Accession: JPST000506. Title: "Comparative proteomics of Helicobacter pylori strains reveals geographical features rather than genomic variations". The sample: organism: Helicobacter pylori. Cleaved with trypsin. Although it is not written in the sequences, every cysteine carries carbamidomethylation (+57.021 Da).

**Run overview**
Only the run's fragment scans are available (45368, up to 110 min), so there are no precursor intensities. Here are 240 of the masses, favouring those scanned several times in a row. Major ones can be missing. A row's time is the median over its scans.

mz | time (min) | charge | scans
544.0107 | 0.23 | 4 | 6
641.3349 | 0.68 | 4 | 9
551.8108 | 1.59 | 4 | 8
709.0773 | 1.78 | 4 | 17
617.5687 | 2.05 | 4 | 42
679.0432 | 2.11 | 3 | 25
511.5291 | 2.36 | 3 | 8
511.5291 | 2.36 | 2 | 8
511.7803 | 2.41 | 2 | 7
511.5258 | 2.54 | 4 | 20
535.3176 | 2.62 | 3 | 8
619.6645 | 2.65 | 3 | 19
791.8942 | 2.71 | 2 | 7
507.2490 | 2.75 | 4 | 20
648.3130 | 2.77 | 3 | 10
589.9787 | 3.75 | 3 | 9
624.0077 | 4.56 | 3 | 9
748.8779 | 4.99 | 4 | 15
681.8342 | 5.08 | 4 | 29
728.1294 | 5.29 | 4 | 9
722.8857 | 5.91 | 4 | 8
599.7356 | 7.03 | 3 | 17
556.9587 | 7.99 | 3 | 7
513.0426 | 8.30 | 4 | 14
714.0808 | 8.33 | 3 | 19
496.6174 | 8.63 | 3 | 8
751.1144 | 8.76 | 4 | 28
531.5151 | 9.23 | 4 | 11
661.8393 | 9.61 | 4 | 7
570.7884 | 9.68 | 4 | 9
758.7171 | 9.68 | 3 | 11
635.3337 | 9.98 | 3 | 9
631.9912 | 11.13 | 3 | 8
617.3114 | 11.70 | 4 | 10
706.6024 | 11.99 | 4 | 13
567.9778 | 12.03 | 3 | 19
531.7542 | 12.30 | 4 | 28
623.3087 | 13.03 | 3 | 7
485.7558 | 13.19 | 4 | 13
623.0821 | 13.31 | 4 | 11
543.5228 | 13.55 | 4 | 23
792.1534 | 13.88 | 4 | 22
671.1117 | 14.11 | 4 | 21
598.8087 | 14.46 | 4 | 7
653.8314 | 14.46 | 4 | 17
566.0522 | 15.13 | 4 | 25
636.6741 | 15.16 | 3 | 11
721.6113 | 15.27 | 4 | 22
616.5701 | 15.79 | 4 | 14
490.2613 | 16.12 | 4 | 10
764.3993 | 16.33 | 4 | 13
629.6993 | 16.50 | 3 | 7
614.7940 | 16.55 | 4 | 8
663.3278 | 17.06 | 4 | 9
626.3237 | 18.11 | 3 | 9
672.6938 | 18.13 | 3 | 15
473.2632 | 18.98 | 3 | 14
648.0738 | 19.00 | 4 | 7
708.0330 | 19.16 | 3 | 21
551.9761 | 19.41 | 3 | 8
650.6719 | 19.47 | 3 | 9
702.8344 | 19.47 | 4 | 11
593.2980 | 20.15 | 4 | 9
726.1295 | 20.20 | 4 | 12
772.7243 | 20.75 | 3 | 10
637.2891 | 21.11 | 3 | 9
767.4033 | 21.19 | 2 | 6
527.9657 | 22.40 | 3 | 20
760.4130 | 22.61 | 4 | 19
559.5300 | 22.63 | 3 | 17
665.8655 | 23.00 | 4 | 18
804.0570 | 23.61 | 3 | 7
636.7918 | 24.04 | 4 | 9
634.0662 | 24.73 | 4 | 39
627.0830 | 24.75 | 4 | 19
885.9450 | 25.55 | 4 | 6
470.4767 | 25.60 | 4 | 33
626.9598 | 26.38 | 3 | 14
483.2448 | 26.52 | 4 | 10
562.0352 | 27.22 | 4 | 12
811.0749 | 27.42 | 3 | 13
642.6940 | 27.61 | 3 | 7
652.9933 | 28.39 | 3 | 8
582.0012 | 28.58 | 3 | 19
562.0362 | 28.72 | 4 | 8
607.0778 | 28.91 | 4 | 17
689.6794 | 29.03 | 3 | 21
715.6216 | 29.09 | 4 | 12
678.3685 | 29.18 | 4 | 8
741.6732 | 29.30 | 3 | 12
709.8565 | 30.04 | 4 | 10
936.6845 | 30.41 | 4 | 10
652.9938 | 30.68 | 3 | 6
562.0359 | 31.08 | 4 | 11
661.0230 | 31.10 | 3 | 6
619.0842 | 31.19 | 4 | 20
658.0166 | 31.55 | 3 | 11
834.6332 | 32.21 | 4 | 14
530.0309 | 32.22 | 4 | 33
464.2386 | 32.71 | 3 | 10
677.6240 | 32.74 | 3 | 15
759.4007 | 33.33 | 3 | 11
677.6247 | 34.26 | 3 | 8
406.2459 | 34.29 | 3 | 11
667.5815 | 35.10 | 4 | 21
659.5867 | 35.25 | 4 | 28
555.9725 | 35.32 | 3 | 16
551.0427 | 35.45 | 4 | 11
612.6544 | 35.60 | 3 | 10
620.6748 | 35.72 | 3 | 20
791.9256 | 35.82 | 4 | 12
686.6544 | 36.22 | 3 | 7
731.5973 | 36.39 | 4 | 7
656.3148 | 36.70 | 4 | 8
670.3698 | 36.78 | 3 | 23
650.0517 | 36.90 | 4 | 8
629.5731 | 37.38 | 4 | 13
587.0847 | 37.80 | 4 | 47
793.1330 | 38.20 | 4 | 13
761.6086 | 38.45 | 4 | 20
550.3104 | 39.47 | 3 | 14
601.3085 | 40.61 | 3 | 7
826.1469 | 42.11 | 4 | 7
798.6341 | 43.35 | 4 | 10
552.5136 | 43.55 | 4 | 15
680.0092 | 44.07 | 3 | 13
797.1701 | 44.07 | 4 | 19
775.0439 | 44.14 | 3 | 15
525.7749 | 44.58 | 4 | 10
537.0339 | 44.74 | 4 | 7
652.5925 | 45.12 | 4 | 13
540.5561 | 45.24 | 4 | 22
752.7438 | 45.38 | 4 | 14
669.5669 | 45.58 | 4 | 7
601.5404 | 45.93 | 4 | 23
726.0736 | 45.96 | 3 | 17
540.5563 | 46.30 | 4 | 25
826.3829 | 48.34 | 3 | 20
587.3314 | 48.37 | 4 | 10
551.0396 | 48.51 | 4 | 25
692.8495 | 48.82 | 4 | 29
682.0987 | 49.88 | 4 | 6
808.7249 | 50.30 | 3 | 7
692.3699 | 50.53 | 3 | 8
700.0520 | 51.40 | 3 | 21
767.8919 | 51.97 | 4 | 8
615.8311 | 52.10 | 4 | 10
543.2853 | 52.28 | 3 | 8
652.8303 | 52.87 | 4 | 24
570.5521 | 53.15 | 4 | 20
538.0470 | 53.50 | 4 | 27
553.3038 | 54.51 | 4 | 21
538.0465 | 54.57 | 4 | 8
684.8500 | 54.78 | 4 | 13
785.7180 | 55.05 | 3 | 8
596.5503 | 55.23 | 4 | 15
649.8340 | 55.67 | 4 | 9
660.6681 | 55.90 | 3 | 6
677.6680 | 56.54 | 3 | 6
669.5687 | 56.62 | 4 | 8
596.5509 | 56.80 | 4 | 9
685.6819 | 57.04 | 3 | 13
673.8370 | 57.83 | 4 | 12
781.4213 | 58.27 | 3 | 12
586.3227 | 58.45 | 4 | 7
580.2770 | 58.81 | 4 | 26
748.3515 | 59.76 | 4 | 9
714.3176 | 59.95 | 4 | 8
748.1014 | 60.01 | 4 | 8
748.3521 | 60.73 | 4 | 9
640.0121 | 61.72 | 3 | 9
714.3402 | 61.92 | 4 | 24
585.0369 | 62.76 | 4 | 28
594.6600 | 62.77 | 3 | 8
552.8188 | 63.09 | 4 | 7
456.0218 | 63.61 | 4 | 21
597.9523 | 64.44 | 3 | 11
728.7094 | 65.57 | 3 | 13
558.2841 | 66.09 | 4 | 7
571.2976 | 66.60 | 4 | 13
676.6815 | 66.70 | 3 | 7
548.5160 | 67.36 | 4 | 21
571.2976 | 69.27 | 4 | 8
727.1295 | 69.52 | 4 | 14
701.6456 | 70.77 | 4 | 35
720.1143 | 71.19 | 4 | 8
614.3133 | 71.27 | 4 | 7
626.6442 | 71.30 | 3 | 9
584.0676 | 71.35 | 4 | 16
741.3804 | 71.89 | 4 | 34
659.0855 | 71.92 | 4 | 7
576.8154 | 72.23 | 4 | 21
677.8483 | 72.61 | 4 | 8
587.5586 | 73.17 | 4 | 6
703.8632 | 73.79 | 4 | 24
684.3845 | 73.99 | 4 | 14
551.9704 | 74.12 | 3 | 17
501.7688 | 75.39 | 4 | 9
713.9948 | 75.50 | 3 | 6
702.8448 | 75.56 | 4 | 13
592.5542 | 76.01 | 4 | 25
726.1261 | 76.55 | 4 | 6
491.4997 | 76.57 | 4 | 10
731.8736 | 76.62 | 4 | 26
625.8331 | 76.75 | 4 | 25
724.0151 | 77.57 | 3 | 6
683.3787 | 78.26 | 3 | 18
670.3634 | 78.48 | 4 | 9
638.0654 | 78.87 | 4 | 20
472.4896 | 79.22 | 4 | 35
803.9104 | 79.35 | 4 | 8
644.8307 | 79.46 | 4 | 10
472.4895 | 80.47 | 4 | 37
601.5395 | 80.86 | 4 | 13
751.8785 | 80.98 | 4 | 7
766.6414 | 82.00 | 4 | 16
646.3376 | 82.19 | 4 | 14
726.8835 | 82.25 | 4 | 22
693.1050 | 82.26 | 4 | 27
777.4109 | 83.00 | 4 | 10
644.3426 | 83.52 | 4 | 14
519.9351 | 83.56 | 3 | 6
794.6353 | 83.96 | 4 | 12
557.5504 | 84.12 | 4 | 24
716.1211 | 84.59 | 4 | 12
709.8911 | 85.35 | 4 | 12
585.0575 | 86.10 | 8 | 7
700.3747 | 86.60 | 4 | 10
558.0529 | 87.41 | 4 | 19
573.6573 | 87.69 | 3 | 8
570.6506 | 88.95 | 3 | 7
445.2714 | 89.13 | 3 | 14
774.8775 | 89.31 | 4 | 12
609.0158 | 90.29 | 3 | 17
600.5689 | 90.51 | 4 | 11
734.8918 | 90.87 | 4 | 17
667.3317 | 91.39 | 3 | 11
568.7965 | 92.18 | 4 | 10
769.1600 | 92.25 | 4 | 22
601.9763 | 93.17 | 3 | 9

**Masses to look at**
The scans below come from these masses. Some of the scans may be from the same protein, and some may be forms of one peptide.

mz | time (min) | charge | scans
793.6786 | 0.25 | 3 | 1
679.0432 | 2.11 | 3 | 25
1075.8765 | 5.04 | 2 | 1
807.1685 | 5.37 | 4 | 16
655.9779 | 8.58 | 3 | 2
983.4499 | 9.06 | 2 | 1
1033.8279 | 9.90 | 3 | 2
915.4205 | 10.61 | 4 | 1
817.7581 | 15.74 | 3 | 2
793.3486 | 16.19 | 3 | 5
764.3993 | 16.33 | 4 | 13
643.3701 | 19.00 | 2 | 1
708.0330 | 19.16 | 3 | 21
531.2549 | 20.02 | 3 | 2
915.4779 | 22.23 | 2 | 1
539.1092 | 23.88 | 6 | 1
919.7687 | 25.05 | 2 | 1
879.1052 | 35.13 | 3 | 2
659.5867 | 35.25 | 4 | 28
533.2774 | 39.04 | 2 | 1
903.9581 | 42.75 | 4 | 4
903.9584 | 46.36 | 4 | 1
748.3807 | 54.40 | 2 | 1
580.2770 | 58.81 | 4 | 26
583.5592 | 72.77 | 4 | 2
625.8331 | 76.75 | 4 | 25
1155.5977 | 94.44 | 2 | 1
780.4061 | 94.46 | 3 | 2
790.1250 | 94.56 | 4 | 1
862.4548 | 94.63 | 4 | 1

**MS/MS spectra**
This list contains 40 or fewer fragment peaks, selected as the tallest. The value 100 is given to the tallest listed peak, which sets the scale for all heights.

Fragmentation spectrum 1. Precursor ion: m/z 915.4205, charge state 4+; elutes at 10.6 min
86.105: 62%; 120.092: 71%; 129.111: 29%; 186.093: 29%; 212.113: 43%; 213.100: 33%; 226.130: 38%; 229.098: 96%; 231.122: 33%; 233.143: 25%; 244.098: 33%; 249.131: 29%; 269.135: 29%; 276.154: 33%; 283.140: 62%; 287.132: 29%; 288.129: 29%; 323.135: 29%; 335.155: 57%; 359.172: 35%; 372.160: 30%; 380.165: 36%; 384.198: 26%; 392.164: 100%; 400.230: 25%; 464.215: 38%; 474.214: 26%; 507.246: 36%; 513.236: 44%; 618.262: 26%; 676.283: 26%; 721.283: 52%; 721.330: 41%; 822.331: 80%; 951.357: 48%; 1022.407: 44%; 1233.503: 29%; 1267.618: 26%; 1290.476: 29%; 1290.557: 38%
Sequence: NNYILMVEGGIPKGTEYFLTQGPNAETGAEECR, very likely, 85%
Assigned peaks: imm(R) (129.111), b2 (229.098), internal QGP (283.140), internal TQG (287.132), y2 (335.155), b3 (392.164), y6 (721.283), y7 (822.331), y8 (951.357), y9 (1022.407), y11 (1233.503), y12 (1290.557)

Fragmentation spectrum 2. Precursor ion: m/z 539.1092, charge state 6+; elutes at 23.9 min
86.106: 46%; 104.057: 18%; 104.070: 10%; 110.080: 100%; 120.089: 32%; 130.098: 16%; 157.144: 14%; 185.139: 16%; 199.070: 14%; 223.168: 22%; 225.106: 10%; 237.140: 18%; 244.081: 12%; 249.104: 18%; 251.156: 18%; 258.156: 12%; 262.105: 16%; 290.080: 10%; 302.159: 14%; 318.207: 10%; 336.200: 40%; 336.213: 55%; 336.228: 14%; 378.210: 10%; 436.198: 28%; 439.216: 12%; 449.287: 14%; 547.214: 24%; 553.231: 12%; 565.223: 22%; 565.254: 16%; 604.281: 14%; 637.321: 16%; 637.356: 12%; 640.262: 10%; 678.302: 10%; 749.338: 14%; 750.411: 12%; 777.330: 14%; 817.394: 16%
Sequence: VVHLMGLMSDGGVHSHIEHFIALALECEK, very likely, 90%
From: 2,3-bisphosphoglycerate-independent phosphoglycerate mutase (gpmI, Q9ZKM7)
Assigned peaks: b3 (336.200), y3 (436.198), b4 (449.287), y4-H2O (547.214), y4 (565.223), b6 (637.356), y5 (678.302), y6 (749.338), b7 (750.411)

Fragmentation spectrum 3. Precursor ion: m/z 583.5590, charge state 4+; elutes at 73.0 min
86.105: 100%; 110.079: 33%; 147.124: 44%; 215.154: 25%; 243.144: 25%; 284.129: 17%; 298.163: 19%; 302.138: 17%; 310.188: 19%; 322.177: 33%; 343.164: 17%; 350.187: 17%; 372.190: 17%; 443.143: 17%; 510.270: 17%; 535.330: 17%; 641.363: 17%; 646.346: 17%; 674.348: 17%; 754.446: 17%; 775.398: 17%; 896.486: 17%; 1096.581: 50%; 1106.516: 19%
Sequence: DSVLEELQALHPNMLFALYK, very likely, 90%
From: Restriction endonuclease (B0X41_02130, A0AB36KDR6)
Assigned peaks: y5 (641.363), y6 (754.446), y9 (1096.581)

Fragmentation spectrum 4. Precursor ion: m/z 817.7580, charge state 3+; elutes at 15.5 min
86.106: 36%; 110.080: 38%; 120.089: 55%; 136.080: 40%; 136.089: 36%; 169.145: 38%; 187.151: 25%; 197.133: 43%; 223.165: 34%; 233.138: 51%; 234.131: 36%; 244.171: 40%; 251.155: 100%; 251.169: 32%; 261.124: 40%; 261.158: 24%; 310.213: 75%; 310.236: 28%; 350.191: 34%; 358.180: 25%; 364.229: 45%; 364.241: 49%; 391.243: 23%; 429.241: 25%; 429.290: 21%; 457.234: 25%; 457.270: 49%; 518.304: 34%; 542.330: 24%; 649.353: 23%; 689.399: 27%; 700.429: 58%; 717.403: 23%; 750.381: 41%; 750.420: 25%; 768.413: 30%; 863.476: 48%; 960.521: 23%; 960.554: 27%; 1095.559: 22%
Sequence: LHIATMTPYDNSFPYPVLFPK, very likely, 90%
From: 2,3-bisphosphoglycerate-independent phosphoglycerate mutase (gpmI, Q9ZKM7)
Assigned peaks: b2-H2O (233.138), y2 (244.171), b2 (251.155), internal PVL (310.213), internal PYP (358.180), b3 (364.229), y3 (391.243), b5-H2O (518.304), b6-H2O (649.353), y6 (700.429), internal PYPVLF (717.403), b7-H2O (750.381), b7 (768.413), y7 (863.476), y8 (960.554), b19-H2O++ (1095.559)

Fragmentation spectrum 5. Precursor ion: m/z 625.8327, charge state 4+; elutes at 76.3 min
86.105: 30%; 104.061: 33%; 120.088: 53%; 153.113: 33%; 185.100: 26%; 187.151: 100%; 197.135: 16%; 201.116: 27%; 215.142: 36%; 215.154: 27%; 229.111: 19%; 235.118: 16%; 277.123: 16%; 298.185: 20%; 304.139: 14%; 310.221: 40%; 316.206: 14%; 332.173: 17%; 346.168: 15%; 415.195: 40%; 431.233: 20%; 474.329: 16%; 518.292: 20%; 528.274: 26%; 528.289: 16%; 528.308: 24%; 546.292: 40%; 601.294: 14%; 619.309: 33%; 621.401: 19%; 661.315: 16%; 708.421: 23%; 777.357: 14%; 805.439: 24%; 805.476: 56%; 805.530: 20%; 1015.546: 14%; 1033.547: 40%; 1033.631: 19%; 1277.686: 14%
Sequence: TLTSSFESGVITLMPMPSFTLIK, very likely, 90%
From: a variant or close relative of Fumarate reductase iron-sulfur subunit (frdB, Q9ZMP1)
Assigned peaks: y3++ (187.151), b2-H2O (197.135), b2 (215.142), b3-H2O (298.185), y4 (474.329), internal PSFTL (546.292), b6-H2O (619.309), y5 (621.401), y6 (708.421), y7 (805.476), y9-H2O (1015.546), y9 (1033.547), y11 (1277.686)

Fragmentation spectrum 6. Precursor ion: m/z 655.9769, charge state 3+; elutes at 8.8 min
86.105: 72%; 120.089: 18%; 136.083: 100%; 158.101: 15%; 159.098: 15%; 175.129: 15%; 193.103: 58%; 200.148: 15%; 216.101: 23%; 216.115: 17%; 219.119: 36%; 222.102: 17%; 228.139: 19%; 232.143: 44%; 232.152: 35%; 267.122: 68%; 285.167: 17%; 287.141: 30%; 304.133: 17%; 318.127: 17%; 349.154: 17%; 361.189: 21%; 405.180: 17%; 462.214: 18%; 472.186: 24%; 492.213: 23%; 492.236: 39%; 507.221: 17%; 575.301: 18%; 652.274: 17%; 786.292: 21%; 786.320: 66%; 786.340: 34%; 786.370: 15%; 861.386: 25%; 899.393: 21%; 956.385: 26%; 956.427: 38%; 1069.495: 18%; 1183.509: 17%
Sequence: GYTNAYINLGIMYMEGR, near certain, 99%
From: beta-lactamase (B0X41_06565, A0AB36KBJ5)
Assigned peaks: a2 (193.103), y2 (232.143), b3-H2O (304.133), y3 (361.189), y4 (492.213), b5 (507.221), b6-H2O (652.274), y6 (786.320), y7 (899.393), y8 (956.427), y9 (1069.495), y10 (1183.509)

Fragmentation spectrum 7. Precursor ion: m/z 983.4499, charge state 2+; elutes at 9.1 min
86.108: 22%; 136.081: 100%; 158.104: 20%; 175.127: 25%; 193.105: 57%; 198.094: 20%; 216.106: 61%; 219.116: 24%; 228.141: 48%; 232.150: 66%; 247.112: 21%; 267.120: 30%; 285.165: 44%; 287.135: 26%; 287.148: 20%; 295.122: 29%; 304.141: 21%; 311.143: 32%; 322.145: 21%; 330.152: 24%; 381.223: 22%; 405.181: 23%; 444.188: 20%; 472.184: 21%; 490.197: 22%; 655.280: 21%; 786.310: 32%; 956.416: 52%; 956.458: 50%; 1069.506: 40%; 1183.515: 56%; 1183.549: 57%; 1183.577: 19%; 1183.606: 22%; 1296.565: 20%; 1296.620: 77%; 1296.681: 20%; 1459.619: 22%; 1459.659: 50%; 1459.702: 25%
The same neutral mass as scan 6, in a different charge state and at about the same time. The peaks in common include scan 6's y6, y8 and y9.
Sequence: GYTNAYINLGIMYMEGR, near certain, 99%
From: beta-lactamase (B0X41_06565, A0AB36KBJ5)
Assigned peaks: internal TNA (287.135), b3 (322.145), b5-NH3 (490.197), y5 (655.280), y6 (786.310), y8 (956.416), y9 (1069.506), y10 (1183.549), y11 (1296.620), y12 (1459.702)

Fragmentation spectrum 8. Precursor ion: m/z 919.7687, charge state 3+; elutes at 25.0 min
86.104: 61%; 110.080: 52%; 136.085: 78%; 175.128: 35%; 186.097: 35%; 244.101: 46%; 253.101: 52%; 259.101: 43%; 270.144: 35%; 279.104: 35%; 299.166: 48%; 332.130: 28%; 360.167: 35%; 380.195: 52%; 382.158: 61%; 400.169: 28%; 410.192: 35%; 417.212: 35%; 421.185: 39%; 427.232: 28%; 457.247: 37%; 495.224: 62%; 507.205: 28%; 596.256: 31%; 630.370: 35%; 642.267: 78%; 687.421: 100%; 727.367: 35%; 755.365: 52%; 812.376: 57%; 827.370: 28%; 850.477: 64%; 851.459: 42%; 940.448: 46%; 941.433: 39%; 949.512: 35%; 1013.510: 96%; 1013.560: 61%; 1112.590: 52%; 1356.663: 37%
Sequence: HSNAWKEEFLEMLENATLESHNK, toss-up, 60%
From: Restriction endonuclease (BB468_00005, A0AB36S4D5), if the peptide is right
Assigned peaks: b4 (410.192), b5 (596.256), y6 (727.367), y9 (1013.510)
Apparently also in the isolation window: IEHDFIGQMEISDEVYYGIQTLR (3+), giving b3 (380.195), b4 (495.224), y6 (687.421), b6 (755.365), y7 (850.477), b8 (940.448), y11 (1356.663)

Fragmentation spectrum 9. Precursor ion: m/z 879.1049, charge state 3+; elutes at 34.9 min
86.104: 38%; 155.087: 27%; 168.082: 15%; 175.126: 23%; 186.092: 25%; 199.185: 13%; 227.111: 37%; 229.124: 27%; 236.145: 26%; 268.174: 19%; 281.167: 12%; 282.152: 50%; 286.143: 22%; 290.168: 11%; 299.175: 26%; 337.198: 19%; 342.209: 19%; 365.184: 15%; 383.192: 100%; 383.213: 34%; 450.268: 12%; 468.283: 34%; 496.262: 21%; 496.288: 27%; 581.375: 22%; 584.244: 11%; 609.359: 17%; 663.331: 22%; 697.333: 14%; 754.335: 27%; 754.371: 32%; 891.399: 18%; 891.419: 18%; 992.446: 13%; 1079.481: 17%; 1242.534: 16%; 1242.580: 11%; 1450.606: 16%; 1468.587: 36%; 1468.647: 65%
Sequence: QGLPGLDLIIFPEYSTHGIMYDR, near certain, 99%
From: Aliphatic amidase (amiE, O25067)
Assigned peaks: b2-H2O (168.082), y1 (175.126), b2 (186.092), y3++ (227.111), b3-H2O (281.167), b3-NH3 (282.152), internal GLD (286.143), b3 (299.175), internal LDL (342.209), internal PGLD (383.192), y4 (584.244), internal PGLDLI (609.359), b7-H2O (663.331), y5 (697.333), y6 (754.371), y7 (891.419), y8 (992.446), y9 (1079.481), y10 (1242.580), y12-H2O (1450.606), y12 (1468.647)

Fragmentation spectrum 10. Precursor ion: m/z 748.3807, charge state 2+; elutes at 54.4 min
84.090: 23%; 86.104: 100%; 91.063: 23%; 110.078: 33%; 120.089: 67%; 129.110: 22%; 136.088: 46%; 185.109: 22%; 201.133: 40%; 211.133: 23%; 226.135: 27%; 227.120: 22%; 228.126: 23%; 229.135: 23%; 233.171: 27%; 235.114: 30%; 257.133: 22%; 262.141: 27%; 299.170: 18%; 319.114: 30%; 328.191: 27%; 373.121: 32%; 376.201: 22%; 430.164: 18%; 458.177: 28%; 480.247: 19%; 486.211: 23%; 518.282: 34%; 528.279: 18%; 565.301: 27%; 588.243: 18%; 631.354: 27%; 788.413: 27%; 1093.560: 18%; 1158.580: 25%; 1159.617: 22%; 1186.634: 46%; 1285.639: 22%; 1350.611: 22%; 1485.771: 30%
Sequence: no confident match

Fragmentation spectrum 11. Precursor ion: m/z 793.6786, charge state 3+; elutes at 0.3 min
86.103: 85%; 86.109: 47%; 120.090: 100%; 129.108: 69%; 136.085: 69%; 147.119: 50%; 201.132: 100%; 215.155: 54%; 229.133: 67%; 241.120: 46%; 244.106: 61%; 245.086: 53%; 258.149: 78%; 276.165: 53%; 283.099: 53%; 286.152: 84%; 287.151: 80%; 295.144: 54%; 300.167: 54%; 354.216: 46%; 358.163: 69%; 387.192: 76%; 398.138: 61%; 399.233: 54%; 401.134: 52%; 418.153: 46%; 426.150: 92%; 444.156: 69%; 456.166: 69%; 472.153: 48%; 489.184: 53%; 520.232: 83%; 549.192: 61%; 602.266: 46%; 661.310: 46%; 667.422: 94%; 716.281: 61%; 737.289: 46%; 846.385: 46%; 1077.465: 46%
Sequence: MDGNMAILEDIVEGNDAAN[+0.9840]EEK, toss-up, 50%; else MDGNMAILEDIVEGN[+0.9840]DAANEEK, long shot, 30%
Localization is not certain.
From: Neuraminyllactose-binding hemagglutinin (F7218_05985, A0A7K1P149), if the peptide is right
Assigned peaks, taking the likeliest candidate: y1-H2O (129.108), y1 (147.119), y2-H2O (258.149), y2 (276.165), internal VEG (286.152), y3-H2O (387.192), internal IVEG (399.233), b4-NH3 (401.134), b4 (418.153), y4 (520.232), b5 (549.192), b7-NH3 (716.281), b8 (846.385), y10 (1077.465)

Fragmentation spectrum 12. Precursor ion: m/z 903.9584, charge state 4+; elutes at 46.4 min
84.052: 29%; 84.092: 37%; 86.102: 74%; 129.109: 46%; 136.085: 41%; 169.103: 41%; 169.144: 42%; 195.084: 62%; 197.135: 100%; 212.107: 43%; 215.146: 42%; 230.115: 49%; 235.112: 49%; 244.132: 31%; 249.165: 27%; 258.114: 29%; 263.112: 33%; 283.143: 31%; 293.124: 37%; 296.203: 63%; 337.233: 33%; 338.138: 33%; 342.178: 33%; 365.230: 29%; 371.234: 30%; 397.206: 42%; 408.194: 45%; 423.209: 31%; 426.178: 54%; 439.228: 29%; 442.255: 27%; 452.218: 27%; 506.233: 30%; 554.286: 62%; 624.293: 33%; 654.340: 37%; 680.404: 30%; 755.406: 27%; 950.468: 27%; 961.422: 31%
Sequence: WAPEVDGEILINDSALTTPLKPGHYTIMPSAFK selected as M+1, long shot, 20%; else WAPEVDGEILIN[+0.9840]DSALTTPLKPGHYTIMPSAFK, long shot, 10%; else QEPAPVVEEKPAIESGTIIASVYFDFDKYEIK, long shot, 5%
From: Ribosomal protein uS12 methylthiotransferase RimO (rimO, A0A4Y4WVT5), if the peptide is right
Assigned peaks, taking the likeliest candidate: b2 (258.114), y3 (365.230), y7++ (397.206), y8-NH3++ (439.228)

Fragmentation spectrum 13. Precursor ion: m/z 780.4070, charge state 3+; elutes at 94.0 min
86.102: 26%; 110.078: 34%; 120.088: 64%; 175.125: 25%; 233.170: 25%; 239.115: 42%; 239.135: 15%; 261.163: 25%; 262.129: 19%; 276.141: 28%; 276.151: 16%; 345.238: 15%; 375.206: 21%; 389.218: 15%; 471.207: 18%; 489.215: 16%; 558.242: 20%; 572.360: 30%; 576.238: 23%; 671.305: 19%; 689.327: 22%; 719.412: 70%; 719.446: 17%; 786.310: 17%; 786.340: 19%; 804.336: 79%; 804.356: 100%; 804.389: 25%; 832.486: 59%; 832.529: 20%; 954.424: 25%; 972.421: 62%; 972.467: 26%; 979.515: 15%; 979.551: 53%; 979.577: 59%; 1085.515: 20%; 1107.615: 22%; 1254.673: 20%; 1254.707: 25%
Sequence: HTSYSLDPAIFQFLFNLGIR, near certain, 99%
From: Outer membrane protein (AM496_06810, A0ABD4B4A8)
Assigned peaks: y1 (175.125), internal IF-CO (233.170), b2 (239.115), internal IF (261.163), internal FQ (276.141), y3 (345.238), internal LFN (375.206), internal IFQ (389.218), b4-H2O (471.207), b4 (489.215), b5-H2O (558.242), y5 (572.360), b5 (576.238), b6-H2O (671.305), b6 (689.327), y6 (719.412), b7-H2O (786.340), b7 (804.356), y7 (832.486), b9-H2O (954.424), b9 (972.421), y8 (979.577), b10 (1085.515), y9 (1107.615), y10 (1254.707)

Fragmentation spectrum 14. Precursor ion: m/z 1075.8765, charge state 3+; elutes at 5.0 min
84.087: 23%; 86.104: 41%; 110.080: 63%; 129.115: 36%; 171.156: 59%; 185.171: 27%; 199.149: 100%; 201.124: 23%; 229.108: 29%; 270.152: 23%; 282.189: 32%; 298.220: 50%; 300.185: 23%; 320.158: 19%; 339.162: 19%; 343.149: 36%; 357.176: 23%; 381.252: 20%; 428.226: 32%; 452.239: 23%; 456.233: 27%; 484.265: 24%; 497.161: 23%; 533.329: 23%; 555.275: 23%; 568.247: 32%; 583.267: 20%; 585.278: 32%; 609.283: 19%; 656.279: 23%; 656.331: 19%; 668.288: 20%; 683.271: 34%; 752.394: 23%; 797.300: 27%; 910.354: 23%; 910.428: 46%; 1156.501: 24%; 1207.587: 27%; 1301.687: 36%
Sequence: VVVISVDEHDNIFVDDKPMNLEALSTVVK, toss-up, 60%
From: a variant or close relative of Biopolymer transport protein ExbD (exbD, A0A1Q2QV09), if the peptide is right
Assigned peaks: b2 (199.149), b3 (298.220), y5 (533.329), b11 (1207.587), y12 (1301.687)

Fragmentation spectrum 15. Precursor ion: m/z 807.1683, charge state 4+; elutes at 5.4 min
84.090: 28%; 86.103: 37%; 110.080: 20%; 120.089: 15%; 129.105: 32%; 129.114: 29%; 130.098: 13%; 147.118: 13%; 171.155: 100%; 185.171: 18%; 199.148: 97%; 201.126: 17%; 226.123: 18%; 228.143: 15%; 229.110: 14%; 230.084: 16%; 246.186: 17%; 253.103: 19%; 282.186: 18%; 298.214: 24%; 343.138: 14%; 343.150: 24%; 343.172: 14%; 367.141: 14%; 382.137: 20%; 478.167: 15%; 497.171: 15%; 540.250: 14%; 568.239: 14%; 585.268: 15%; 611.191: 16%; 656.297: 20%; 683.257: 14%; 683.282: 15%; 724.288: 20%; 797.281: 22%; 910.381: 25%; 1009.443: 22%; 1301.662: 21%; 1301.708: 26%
Sequence: VVVISVDEHDNIFVDDKPMNLEALSTVVK, toss-up, 60%
From: a variant or close relative of Biopolymer transport protein ExbD (exbD, A0A1Q2QV09), if the peptide is right
Assigned peaks: y1-H2O (129.105), y1 (147.118), a2 (171.155), b2 (199.148), y2 (246.186), b3 (298.214), internal PMN (343.150), internal DNI (343.172), internal HDN (367.141), internal DEH (382.137), internal DEHD (497.171), y12 (1301.708)

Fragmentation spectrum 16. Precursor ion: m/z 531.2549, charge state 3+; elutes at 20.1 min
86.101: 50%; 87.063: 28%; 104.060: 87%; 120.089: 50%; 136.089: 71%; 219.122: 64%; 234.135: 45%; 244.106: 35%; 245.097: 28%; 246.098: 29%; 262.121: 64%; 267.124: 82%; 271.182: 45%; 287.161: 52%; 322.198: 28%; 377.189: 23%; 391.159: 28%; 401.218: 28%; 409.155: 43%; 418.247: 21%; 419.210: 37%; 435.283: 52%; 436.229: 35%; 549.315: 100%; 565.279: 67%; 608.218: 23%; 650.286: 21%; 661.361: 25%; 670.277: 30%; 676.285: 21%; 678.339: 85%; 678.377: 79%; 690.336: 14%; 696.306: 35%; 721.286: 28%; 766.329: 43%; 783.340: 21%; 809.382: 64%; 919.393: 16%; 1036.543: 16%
Sequence: YMNFNLMENFRL, near certain, 99%
From: Aconitate hydratase B (acnB, Q9ZL64)
Assigned peaks: y2-NH3++ (136.089), internal NF (262.121), a2 (267.124), y2-NH3 (271.182), b3-H2O (391.159), b3 (409.155), y3-NH3 (418.247), y3 (435.283), y4 (549.315), b5 (670.277), y5 (678.339), b6-NH3 (766.329), b6 (783.340), y6 (809.382), y8 (1036.543)

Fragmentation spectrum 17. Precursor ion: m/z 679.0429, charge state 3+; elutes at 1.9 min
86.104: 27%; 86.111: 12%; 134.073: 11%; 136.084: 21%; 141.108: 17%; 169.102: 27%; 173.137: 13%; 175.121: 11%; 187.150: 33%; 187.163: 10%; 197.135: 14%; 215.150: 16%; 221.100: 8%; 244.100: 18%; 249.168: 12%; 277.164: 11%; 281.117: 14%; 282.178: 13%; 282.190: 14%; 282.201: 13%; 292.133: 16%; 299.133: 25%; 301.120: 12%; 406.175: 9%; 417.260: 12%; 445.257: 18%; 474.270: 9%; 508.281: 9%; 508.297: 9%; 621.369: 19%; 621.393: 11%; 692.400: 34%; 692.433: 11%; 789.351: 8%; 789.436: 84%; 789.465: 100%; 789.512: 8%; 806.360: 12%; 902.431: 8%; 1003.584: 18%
Sequence: TLYQNEGIITLPALYLGR, very likely, 90%
From: Succinyldiaminopimelate transaminase (F7218_07455, A0A7K1P1V2)
Assigned peaks: y1 (175.121), internal LPA (282.178), internal YQN (406.175), y4 (508.281), y5 (621.369), y6 (692.400), b7-NH3 (789.351), y7 (789.465), b7 (806.360), b8-NH3 (902.431), y9 (1003.584)

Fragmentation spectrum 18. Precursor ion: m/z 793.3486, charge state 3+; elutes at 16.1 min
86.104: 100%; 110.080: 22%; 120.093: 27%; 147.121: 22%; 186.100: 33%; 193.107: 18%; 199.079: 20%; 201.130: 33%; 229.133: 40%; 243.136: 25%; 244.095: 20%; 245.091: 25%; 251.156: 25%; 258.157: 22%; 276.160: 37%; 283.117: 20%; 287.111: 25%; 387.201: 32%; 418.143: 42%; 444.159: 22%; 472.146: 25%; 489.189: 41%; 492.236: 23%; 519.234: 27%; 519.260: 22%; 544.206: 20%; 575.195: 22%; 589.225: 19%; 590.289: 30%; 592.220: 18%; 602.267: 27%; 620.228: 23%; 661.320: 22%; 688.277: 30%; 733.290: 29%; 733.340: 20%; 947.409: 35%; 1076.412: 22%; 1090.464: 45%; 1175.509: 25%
Sequence: MDGNMAILEDIVEGNDAANEEK, near certain, 99%
From: Neuraminyllactose-binding hemagglutinin (F7218_05985, A0A7K1P149)
Assigned peaks: y2 (276.160), y3-H2O (387.201), b4 (418.143), y4 (519.234), y5 (590.289), a6 (592.220), b6 (620.228), y6 (661.320), b7 (733.290), y9 (947.409), y10 (1076.412), b10 (1090.464), y11 (1175.509)

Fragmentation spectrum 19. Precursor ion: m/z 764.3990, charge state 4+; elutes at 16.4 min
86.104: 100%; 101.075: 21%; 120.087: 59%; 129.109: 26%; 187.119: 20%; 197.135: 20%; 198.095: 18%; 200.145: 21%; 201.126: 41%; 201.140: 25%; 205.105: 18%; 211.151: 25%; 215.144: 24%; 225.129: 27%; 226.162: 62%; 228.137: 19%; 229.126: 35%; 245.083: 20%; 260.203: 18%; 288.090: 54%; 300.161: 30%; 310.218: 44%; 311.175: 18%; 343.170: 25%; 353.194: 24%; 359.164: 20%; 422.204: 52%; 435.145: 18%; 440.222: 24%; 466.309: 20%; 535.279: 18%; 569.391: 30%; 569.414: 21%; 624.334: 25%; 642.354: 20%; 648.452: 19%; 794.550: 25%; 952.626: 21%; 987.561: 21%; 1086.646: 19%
Sequence: no reliable match

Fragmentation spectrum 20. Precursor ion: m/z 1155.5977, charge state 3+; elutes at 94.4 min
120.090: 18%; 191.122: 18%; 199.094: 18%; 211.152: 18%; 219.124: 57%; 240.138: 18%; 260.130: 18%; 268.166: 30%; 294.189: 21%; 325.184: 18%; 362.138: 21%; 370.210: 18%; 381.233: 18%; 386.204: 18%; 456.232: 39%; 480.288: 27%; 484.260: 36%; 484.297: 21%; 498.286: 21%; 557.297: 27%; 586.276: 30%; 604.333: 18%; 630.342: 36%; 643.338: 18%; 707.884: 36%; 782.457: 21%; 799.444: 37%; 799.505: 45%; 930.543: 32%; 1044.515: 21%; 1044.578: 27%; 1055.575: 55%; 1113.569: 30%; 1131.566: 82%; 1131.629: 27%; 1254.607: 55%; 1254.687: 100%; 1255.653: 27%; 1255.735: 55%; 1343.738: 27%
Sequence: FPLGISFPAGSGLVAFAAVTGTM[+15.9949]PLNMPESVLVR selected as M+2, toss-up, 60%
From: Aconitate hydratase B (acnB, Q9ZL64), if the peptide is right
Assigned peaks: internal PLG (268.166), internal PLN (325.184), internal PLNM (456.232), y7-NH3 (782.457), y7 (799.444), b9 (930.543), y9 (1044.578), b12-H2O (1113.569), b12 (1131.566), y11 (1254.687), b14 (1343.738)

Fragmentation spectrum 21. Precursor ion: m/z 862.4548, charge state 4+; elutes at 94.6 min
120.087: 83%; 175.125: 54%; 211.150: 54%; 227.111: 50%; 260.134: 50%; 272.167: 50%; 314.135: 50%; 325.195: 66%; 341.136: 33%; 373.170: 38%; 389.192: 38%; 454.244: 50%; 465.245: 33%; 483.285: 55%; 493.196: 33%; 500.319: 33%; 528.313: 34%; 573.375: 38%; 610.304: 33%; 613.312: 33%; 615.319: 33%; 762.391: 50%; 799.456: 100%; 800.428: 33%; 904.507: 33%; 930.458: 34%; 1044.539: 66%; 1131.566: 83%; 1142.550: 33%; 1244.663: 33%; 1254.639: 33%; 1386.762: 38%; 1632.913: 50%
Sequence: FPLGISFPAGSGLVAFAAVTGTMPLNMPESVLVR, very likely, 90%
From: Aconitate hydratase B (acnB, Q9ZL64)
Assigned peaks: y1 (175.125), b2-H2O (227.111), internal PES (314.135), a5 (500.319), b5 (528.313), y5 (573.375), b6 (615.319), b7 (762.391), y7 (799.456), y9 (1044.539), b12 (1131.566), b13 (1244.663), y11 (1254.639), b17 (1632.913)

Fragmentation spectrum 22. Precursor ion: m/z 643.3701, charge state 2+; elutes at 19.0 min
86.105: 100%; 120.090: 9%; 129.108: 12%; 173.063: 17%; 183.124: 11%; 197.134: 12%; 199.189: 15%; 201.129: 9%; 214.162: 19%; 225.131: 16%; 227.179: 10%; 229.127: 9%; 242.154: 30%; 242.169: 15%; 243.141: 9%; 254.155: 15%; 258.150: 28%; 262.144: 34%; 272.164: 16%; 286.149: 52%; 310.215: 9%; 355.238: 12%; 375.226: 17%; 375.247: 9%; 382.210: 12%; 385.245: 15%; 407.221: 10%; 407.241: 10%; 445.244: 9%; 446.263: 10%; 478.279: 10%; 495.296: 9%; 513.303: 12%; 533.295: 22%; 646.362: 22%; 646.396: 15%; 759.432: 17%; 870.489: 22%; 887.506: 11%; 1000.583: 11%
Sequence: DGLIQLISAIDK, near certain, 99%
From: Ribosomal protein uS12 methylthiotransferase RimO (rimO, A0A4Y4WVT5)
Assigned peaks: internal ISA-H2O (254.155), a3 (258.150), y2 (262.144), internal ISA (272.164), b3 (286.149), internal LIQ (355.238), y3 (375.226), internal LISA (385.245), y4 (446.263), y5 (533.295), y6 (646.362), y7 (759.432), y8-NH3 (870.489), y8 (887.506), y9 (1000.583)

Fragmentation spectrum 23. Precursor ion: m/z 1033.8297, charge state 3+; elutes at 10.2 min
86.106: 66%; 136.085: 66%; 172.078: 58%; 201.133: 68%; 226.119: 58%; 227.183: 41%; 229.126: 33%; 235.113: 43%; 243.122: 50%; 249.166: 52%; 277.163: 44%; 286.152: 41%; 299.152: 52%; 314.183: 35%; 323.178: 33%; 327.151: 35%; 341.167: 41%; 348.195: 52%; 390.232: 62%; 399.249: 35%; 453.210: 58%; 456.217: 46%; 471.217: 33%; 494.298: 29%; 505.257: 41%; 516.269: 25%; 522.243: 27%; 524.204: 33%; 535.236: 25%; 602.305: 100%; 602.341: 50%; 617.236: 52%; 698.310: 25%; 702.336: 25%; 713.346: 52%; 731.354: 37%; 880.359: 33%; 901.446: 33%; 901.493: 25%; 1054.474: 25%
Sequence: GNVEAYILLGDIYYSGNDQLGIEPDKDK, toss-up, 45%; else GNVEAYIILGDIYYSGNDQLGIEPDKDK, toss-up, 40%
The sequence fits with Ile and with Leu.
From: beta-lactamase (B0X41_06565, A0AB36KBJ5)
Assigned peaks, taking the likeliest candidate: internal AYI (348.195), y3 (390.232), b5-H2O (453.210), b5 (471.217), y4 (505.257), y5 (602.305), y6-H2O (713.346), y6 (731.354), y8 (901.446)

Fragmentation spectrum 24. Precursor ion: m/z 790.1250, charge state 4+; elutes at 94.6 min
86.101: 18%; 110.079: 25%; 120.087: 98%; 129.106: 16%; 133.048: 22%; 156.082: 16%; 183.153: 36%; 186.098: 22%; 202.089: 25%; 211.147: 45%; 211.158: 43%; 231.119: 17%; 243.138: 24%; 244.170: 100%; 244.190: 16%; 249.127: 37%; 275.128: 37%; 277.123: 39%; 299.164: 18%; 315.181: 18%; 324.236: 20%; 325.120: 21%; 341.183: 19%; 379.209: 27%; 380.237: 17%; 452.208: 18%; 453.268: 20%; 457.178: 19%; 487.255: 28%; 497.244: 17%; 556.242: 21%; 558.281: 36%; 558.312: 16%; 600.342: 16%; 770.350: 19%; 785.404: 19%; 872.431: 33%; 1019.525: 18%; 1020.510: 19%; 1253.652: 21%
Sequence: FELPLIEVGDCFMDSSNAIFSNIAQDPK, very likely, 90%
From: a variant or close relative of Aspartate--tRNA(Asp/Asn) ligase (aspS, A0A7K1P144)
Assigned peaks: y2 (244.170), a2 (249.127), b2 (277.123), y3-H2O (341.183), internal ELPL (453.268), b4 (487.255), y5 (558.281), b5 (600.342), y7 (785.404), y8 (872.431), y9 (1019.525)

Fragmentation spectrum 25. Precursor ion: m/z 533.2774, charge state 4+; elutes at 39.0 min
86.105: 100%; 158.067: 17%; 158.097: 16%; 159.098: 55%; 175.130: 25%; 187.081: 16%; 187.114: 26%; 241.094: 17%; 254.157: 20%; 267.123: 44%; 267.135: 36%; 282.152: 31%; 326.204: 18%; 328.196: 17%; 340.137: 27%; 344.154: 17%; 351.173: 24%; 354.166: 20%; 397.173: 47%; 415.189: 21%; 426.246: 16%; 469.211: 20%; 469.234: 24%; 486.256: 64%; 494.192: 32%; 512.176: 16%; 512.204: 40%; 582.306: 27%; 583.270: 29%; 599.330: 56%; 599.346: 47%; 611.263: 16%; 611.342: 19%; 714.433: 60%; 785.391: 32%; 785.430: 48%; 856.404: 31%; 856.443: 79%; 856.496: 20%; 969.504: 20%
Sequence: unknown

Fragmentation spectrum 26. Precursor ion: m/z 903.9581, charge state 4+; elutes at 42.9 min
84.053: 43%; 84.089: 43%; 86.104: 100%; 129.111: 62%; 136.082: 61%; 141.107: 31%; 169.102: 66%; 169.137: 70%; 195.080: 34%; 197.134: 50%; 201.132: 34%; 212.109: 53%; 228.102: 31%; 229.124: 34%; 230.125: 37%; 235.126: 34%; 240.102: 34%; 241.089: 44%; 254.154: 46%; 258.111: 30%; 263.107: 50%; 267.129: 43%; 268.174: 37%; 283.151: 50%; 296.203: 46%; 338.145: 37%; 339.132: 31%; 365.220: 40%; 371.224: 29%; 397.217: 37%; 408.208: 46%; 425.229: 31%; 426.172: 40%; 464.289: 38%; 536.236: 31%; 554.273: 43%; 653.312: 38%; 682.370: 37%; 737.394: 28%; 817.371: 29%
Sequence: WAPEVDGEILINDSALTTPLKPGHYTIMPSAFK selected as M+1, long shot, 25%; else WAPEVDGEILIN[+0.9840]DSALTTPLKPGHYTIMPSAFK, long shot, 15%
The extra dalton could be deamidation or an isotope peak.
From: Ribosomal protein uS12 methylthiotransferase RimO (rimO, A0A4Y4WVT5), if the peptide is right
Assigned peaks, taking the likeliest candidate: a2 (230.125), y3 (365.220), y7++ (397.217)

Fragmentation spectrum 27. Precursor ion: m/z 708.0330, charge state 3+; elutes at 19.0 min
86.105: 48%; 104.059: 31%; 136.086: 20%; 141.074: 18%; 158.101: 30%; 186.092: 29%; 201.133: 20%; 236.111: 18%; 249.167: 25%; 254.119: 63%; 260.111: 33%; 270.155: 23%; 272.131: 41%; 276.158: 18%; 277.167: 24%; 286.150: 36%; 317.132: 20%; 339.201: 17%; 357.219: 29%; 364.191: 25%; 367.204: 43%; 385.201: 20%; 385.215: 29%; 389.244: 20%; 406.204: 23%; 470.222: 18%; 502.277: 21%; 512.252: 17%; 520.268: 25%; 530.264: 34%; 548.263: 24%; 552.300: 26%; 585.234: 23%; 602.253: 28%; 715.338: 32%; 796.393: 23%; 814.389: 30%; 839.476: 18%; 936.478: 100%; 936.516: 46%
Sequence: LDDLEPNAREYIRFIEK selected as M+1, toss-up, 55%; else FSLWEDQLKLERETTAR, long shot, 10%
Another sequence also explains some of the peaks.
From: Adenylosuccinate synthetase (purA, A0AAE7TS92), if the peptide is right
Assigned peaks, taking the likeliest candidate: y2 (276.158), y3 (389.244), b12++ (715.338)

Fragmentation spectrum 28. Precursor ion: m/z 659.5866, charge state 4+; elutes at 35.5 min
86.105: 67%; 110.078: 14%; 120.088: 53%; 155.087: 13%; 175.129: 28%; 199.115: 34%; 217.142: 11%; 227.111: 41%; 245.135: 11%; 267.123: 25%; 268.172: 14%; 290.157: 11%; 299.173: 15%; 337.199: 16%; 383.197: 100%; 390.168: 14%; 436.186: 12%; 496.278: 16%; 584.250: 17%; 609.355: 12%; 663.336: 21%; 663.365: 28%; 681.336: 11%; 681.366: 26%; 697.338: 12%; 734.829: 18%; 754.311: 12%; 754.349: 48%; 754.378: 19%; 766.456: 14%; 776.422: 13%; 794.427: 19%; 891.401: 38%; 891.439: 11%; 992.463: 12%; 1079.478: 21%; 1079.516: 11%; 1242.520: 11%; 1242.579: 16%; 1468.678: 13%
The same neutral mass as scan 9, at another charge. The peaks in common include that scan's y3++, y4, y5, y7, y8, y9, y10 and y12.
Sequence: QGLPGLDLIIFPEYSTHGIMYDR, near certain, 99%
From: Aliphatic amidase (amiE, O25067)
Assigned peaks: y3++ (227.111), internal GLP (268.172), y2 (290.157), b3 (299.173), internal PGLD (383.197), internal PEY (390.168), y3-NH3 (436.186), internal PGLDL (496.278), y4 (584.250), internal PGLDLI (609.355), b7-H2O (663.336), b7 (681.366), y5 (697.338), y12++ (734.829), y6 (754.349), a8 (766.456), b8-H2O (776.422), b8 (794.427), y7 (891.401), y8 (992.463), y9 (1079.478), y10 (1242.579), y12 (1468.678)

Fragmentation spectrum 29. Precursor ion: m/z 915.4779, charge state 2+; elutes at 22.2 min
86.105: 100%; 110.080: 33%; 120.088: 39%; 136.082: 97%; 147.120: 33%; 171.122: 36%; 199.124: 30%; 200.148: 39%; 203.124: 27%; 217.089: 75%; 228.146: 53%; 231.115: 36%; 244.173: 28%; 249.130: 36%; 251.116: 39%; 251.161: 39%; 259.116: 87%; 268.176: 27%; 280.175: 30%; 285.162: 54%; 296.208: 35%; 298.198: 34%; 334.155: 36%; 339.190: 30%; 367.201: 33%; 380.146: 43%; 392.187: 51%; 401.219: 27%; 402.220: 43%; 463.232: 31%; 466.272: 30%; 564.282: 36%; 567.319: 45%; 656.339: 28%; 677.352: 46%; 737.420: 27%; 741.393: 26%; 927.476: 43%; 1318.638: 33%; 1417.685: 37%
Sequence: TDYLAVMQGLGLTVGYK selected as M+1, very likely, 85%
From: Outer membrane protein (AM496_06810, A0ABD4B4A8)
Assigned peaks: y1 (147.120), b2 (217.089), y3 (367.201), b3 (380.146), y4 (466.272), b5 (564.282), y5 (567.319), y7 (737.420)

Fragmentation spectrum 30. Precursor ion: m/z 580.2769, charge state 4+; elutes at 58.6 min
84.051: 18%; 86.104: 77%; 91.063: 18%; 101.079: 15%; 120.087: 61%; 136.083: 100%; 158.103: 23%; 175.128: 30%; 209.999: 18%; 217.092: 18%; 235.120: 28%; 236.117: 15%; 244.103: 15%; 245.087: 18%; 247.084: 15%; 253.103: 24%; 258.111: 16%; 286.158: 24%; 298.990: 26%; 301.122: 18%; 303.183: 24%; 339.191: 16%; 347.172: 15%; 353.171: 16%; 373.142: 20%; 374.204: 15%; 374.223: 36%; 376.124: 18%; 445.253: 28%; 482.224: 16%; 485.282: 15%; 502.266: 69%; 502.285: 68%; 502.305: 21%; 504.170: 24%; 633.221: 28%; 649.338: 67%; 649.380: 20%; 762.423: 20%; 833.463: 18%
Sequence: MDEQELINEGYYAIFGAAGAR, near certain, 99%
From: Aconitate hydratase B (acnB, Q9ZL64)
Assigned peaks: b2 (247.084), y3-NH3 (286.158), y3 (303.183), internal FGAA (347.172), internal DEQ (373.142), y4 (374.223), b3 (376.124), y5 (445.253), y6 (502.266), b4 (504.170), b5 (633.221), y7 (649.338), y8 (762.423), y9 (833.463)

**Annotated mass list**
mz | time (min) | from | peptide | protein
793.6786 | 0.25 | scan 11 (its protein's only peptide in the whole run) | MDGNMAILEDIVEGNDAAN[+0.9840]EEK (uncertain) | Neuraminyllactose-binding hemagglutinin (A0A7K1P149), if the peptide is right (rests on one peptide)
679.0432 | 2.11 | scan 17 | TLYQNEGIITLPALYLGR | Succinyldiaminopimelate transaminase (A0A7K1P1V2)
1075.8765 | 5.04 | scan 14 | VVVISVDEHDNIFVDDKPMNLEALSTVVK (uncertain) | a variant or close relative of exbD, if the peptide is right
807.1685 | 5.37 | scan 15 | VVVISVDEHDNIFVDDKPMNLEALSTVVK (uncertain) | a variant or close relative of exbD, if the peptide is right
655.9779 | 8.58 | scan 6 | GYTNAYINLGIMYMEGR | beta-lactamase (A0AB36KBJ5)
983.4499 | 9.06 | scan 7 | GYTNAYINLGIMYMEGR | beta-lactamase (A0AB36KBJ5)
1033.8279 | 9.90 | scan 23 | GNVEAYILLGDIYYSGNDQLGIEPDKDK (I or L uncertain) | beta-lactamase (A0AB36KBJ5)
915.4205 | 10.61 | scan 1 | NNYILMVEGGIPKGTEYFLTQGPNAETGAEECR | -
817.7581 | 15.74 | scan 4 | LHIATMTPYDNSFPYPVLFPK | gpmI
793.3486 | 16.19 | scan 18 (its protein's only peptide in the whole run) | MDGNMAILEDIVEGNDAANEEK | Neuraminyllactose-binding hemagglutinin (A0A7K1P149) (rests on one peptide)
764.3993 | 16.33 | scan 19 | no label | -
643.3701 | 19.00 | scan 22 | DGLIQLISAIDK | rimO
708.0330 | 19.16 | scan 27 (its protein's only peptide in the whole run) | LDDLEPNAREYIRFIEK selected as M+1 (uncertain) | purA, if the peptide is right (rests on one peptide)
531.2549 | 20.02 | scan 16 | YMNFNLMENFRL | acnB
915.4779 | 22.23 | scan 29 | TDYLAVMQGLGLTVGYK selected as M+1 | Outer membrane protein (A0ABD4B4A8)
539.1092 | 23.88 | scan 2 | VVHLMGLMSDGGVHSHIEHFIALALECEK | gpmI
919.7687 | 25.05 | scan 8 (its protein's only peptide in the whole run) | HSNAWKEEFLEMLENATLESHNK (uncertain) | Restriction endonuclease (A0AB36S4D5), if the peptide is right (rests on one peptide)
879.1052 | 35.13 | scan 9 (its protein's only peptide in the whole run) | QGLPGLDLIIFPEYSTHGIMYDR | amiE (rests on one peptide)
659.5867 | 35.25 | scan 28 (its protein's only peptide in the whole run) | QGLPGLDLIIFPEYSTHGIMYDR | amiE (rests on one peptide)
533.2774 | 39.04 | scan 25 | no label | -
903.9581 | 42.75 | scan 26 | WAPEVDGEILINDSALTTPLKPGHYTIMPSAFK selected as M+1 (only a guess) | rimO, if the peptide is right
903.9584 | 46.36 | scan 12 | WAPEVDGEILINDSALTTPLKPGHYTIMPSAFK selected as M+1 (only a guess) | rimO, if the peptide is right
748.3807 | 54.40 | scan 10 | no label | -
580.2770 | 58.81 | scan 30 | MDEQELINEGYYAIFGAAGAR | acnB
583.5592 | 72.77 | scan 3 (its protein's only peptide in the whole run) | DSVLEELQALHPNMLFALYK | Restriction endonuclease (A0AB36KDR6) (rests on one peptide)
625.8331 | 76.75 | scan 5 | TLTSSFESGVITLMPMPSFTLIK | a variant or close relative of frdB
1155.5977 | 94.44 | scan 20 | FPLGISFPAGSGLVAFAAVTGTM[+15.9949]PLNMPESVLVR selected as M+2 (uncertain) | acnB, if the peptide is right
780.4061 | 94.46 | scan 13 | HTSYSLDPAIFQFLFNLGIR | Outer membrane protein (A0ABD4B4A8)
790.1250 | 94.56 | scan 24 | FELPLIEVGDCFMDSSNAIFSNIAQDPK | a variant or close relative of aspS
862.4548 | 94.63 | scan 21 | FPLGISFPAGSGLVAFAAVTGTMPLNMPESVLVR | acnB

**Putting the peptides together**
- Scans 2 and 4: 2 peptides of 2,3-bisphosphoglycerate-independent phosphoglycerate mutase (gpmI, Q9ZKM7). These scans cover residues 105-133 and 274-294 of its 491 residues.
- Scans 6, 7 and 23: 2 peptides of beta-lactamase (B0X41_06565, A0AB36KBJ5). These scans cover residues 132-148 and 168-195 of its 256 residues.
- Scans 13 and 29: 2 peptides of Outer membrane protein (AM496_06810, A0ABD4B4A8). These scans cover residues 83-99 and 205-224 of its 270 residues.
- Scans 16, 21 and 30: 3 peptides of Aconitate hydratase B (acnB, Q9ZL64). These scans cover residues 493-526, 740-760 and 841-852 of its 852 residues. Scan 20 may belong here too.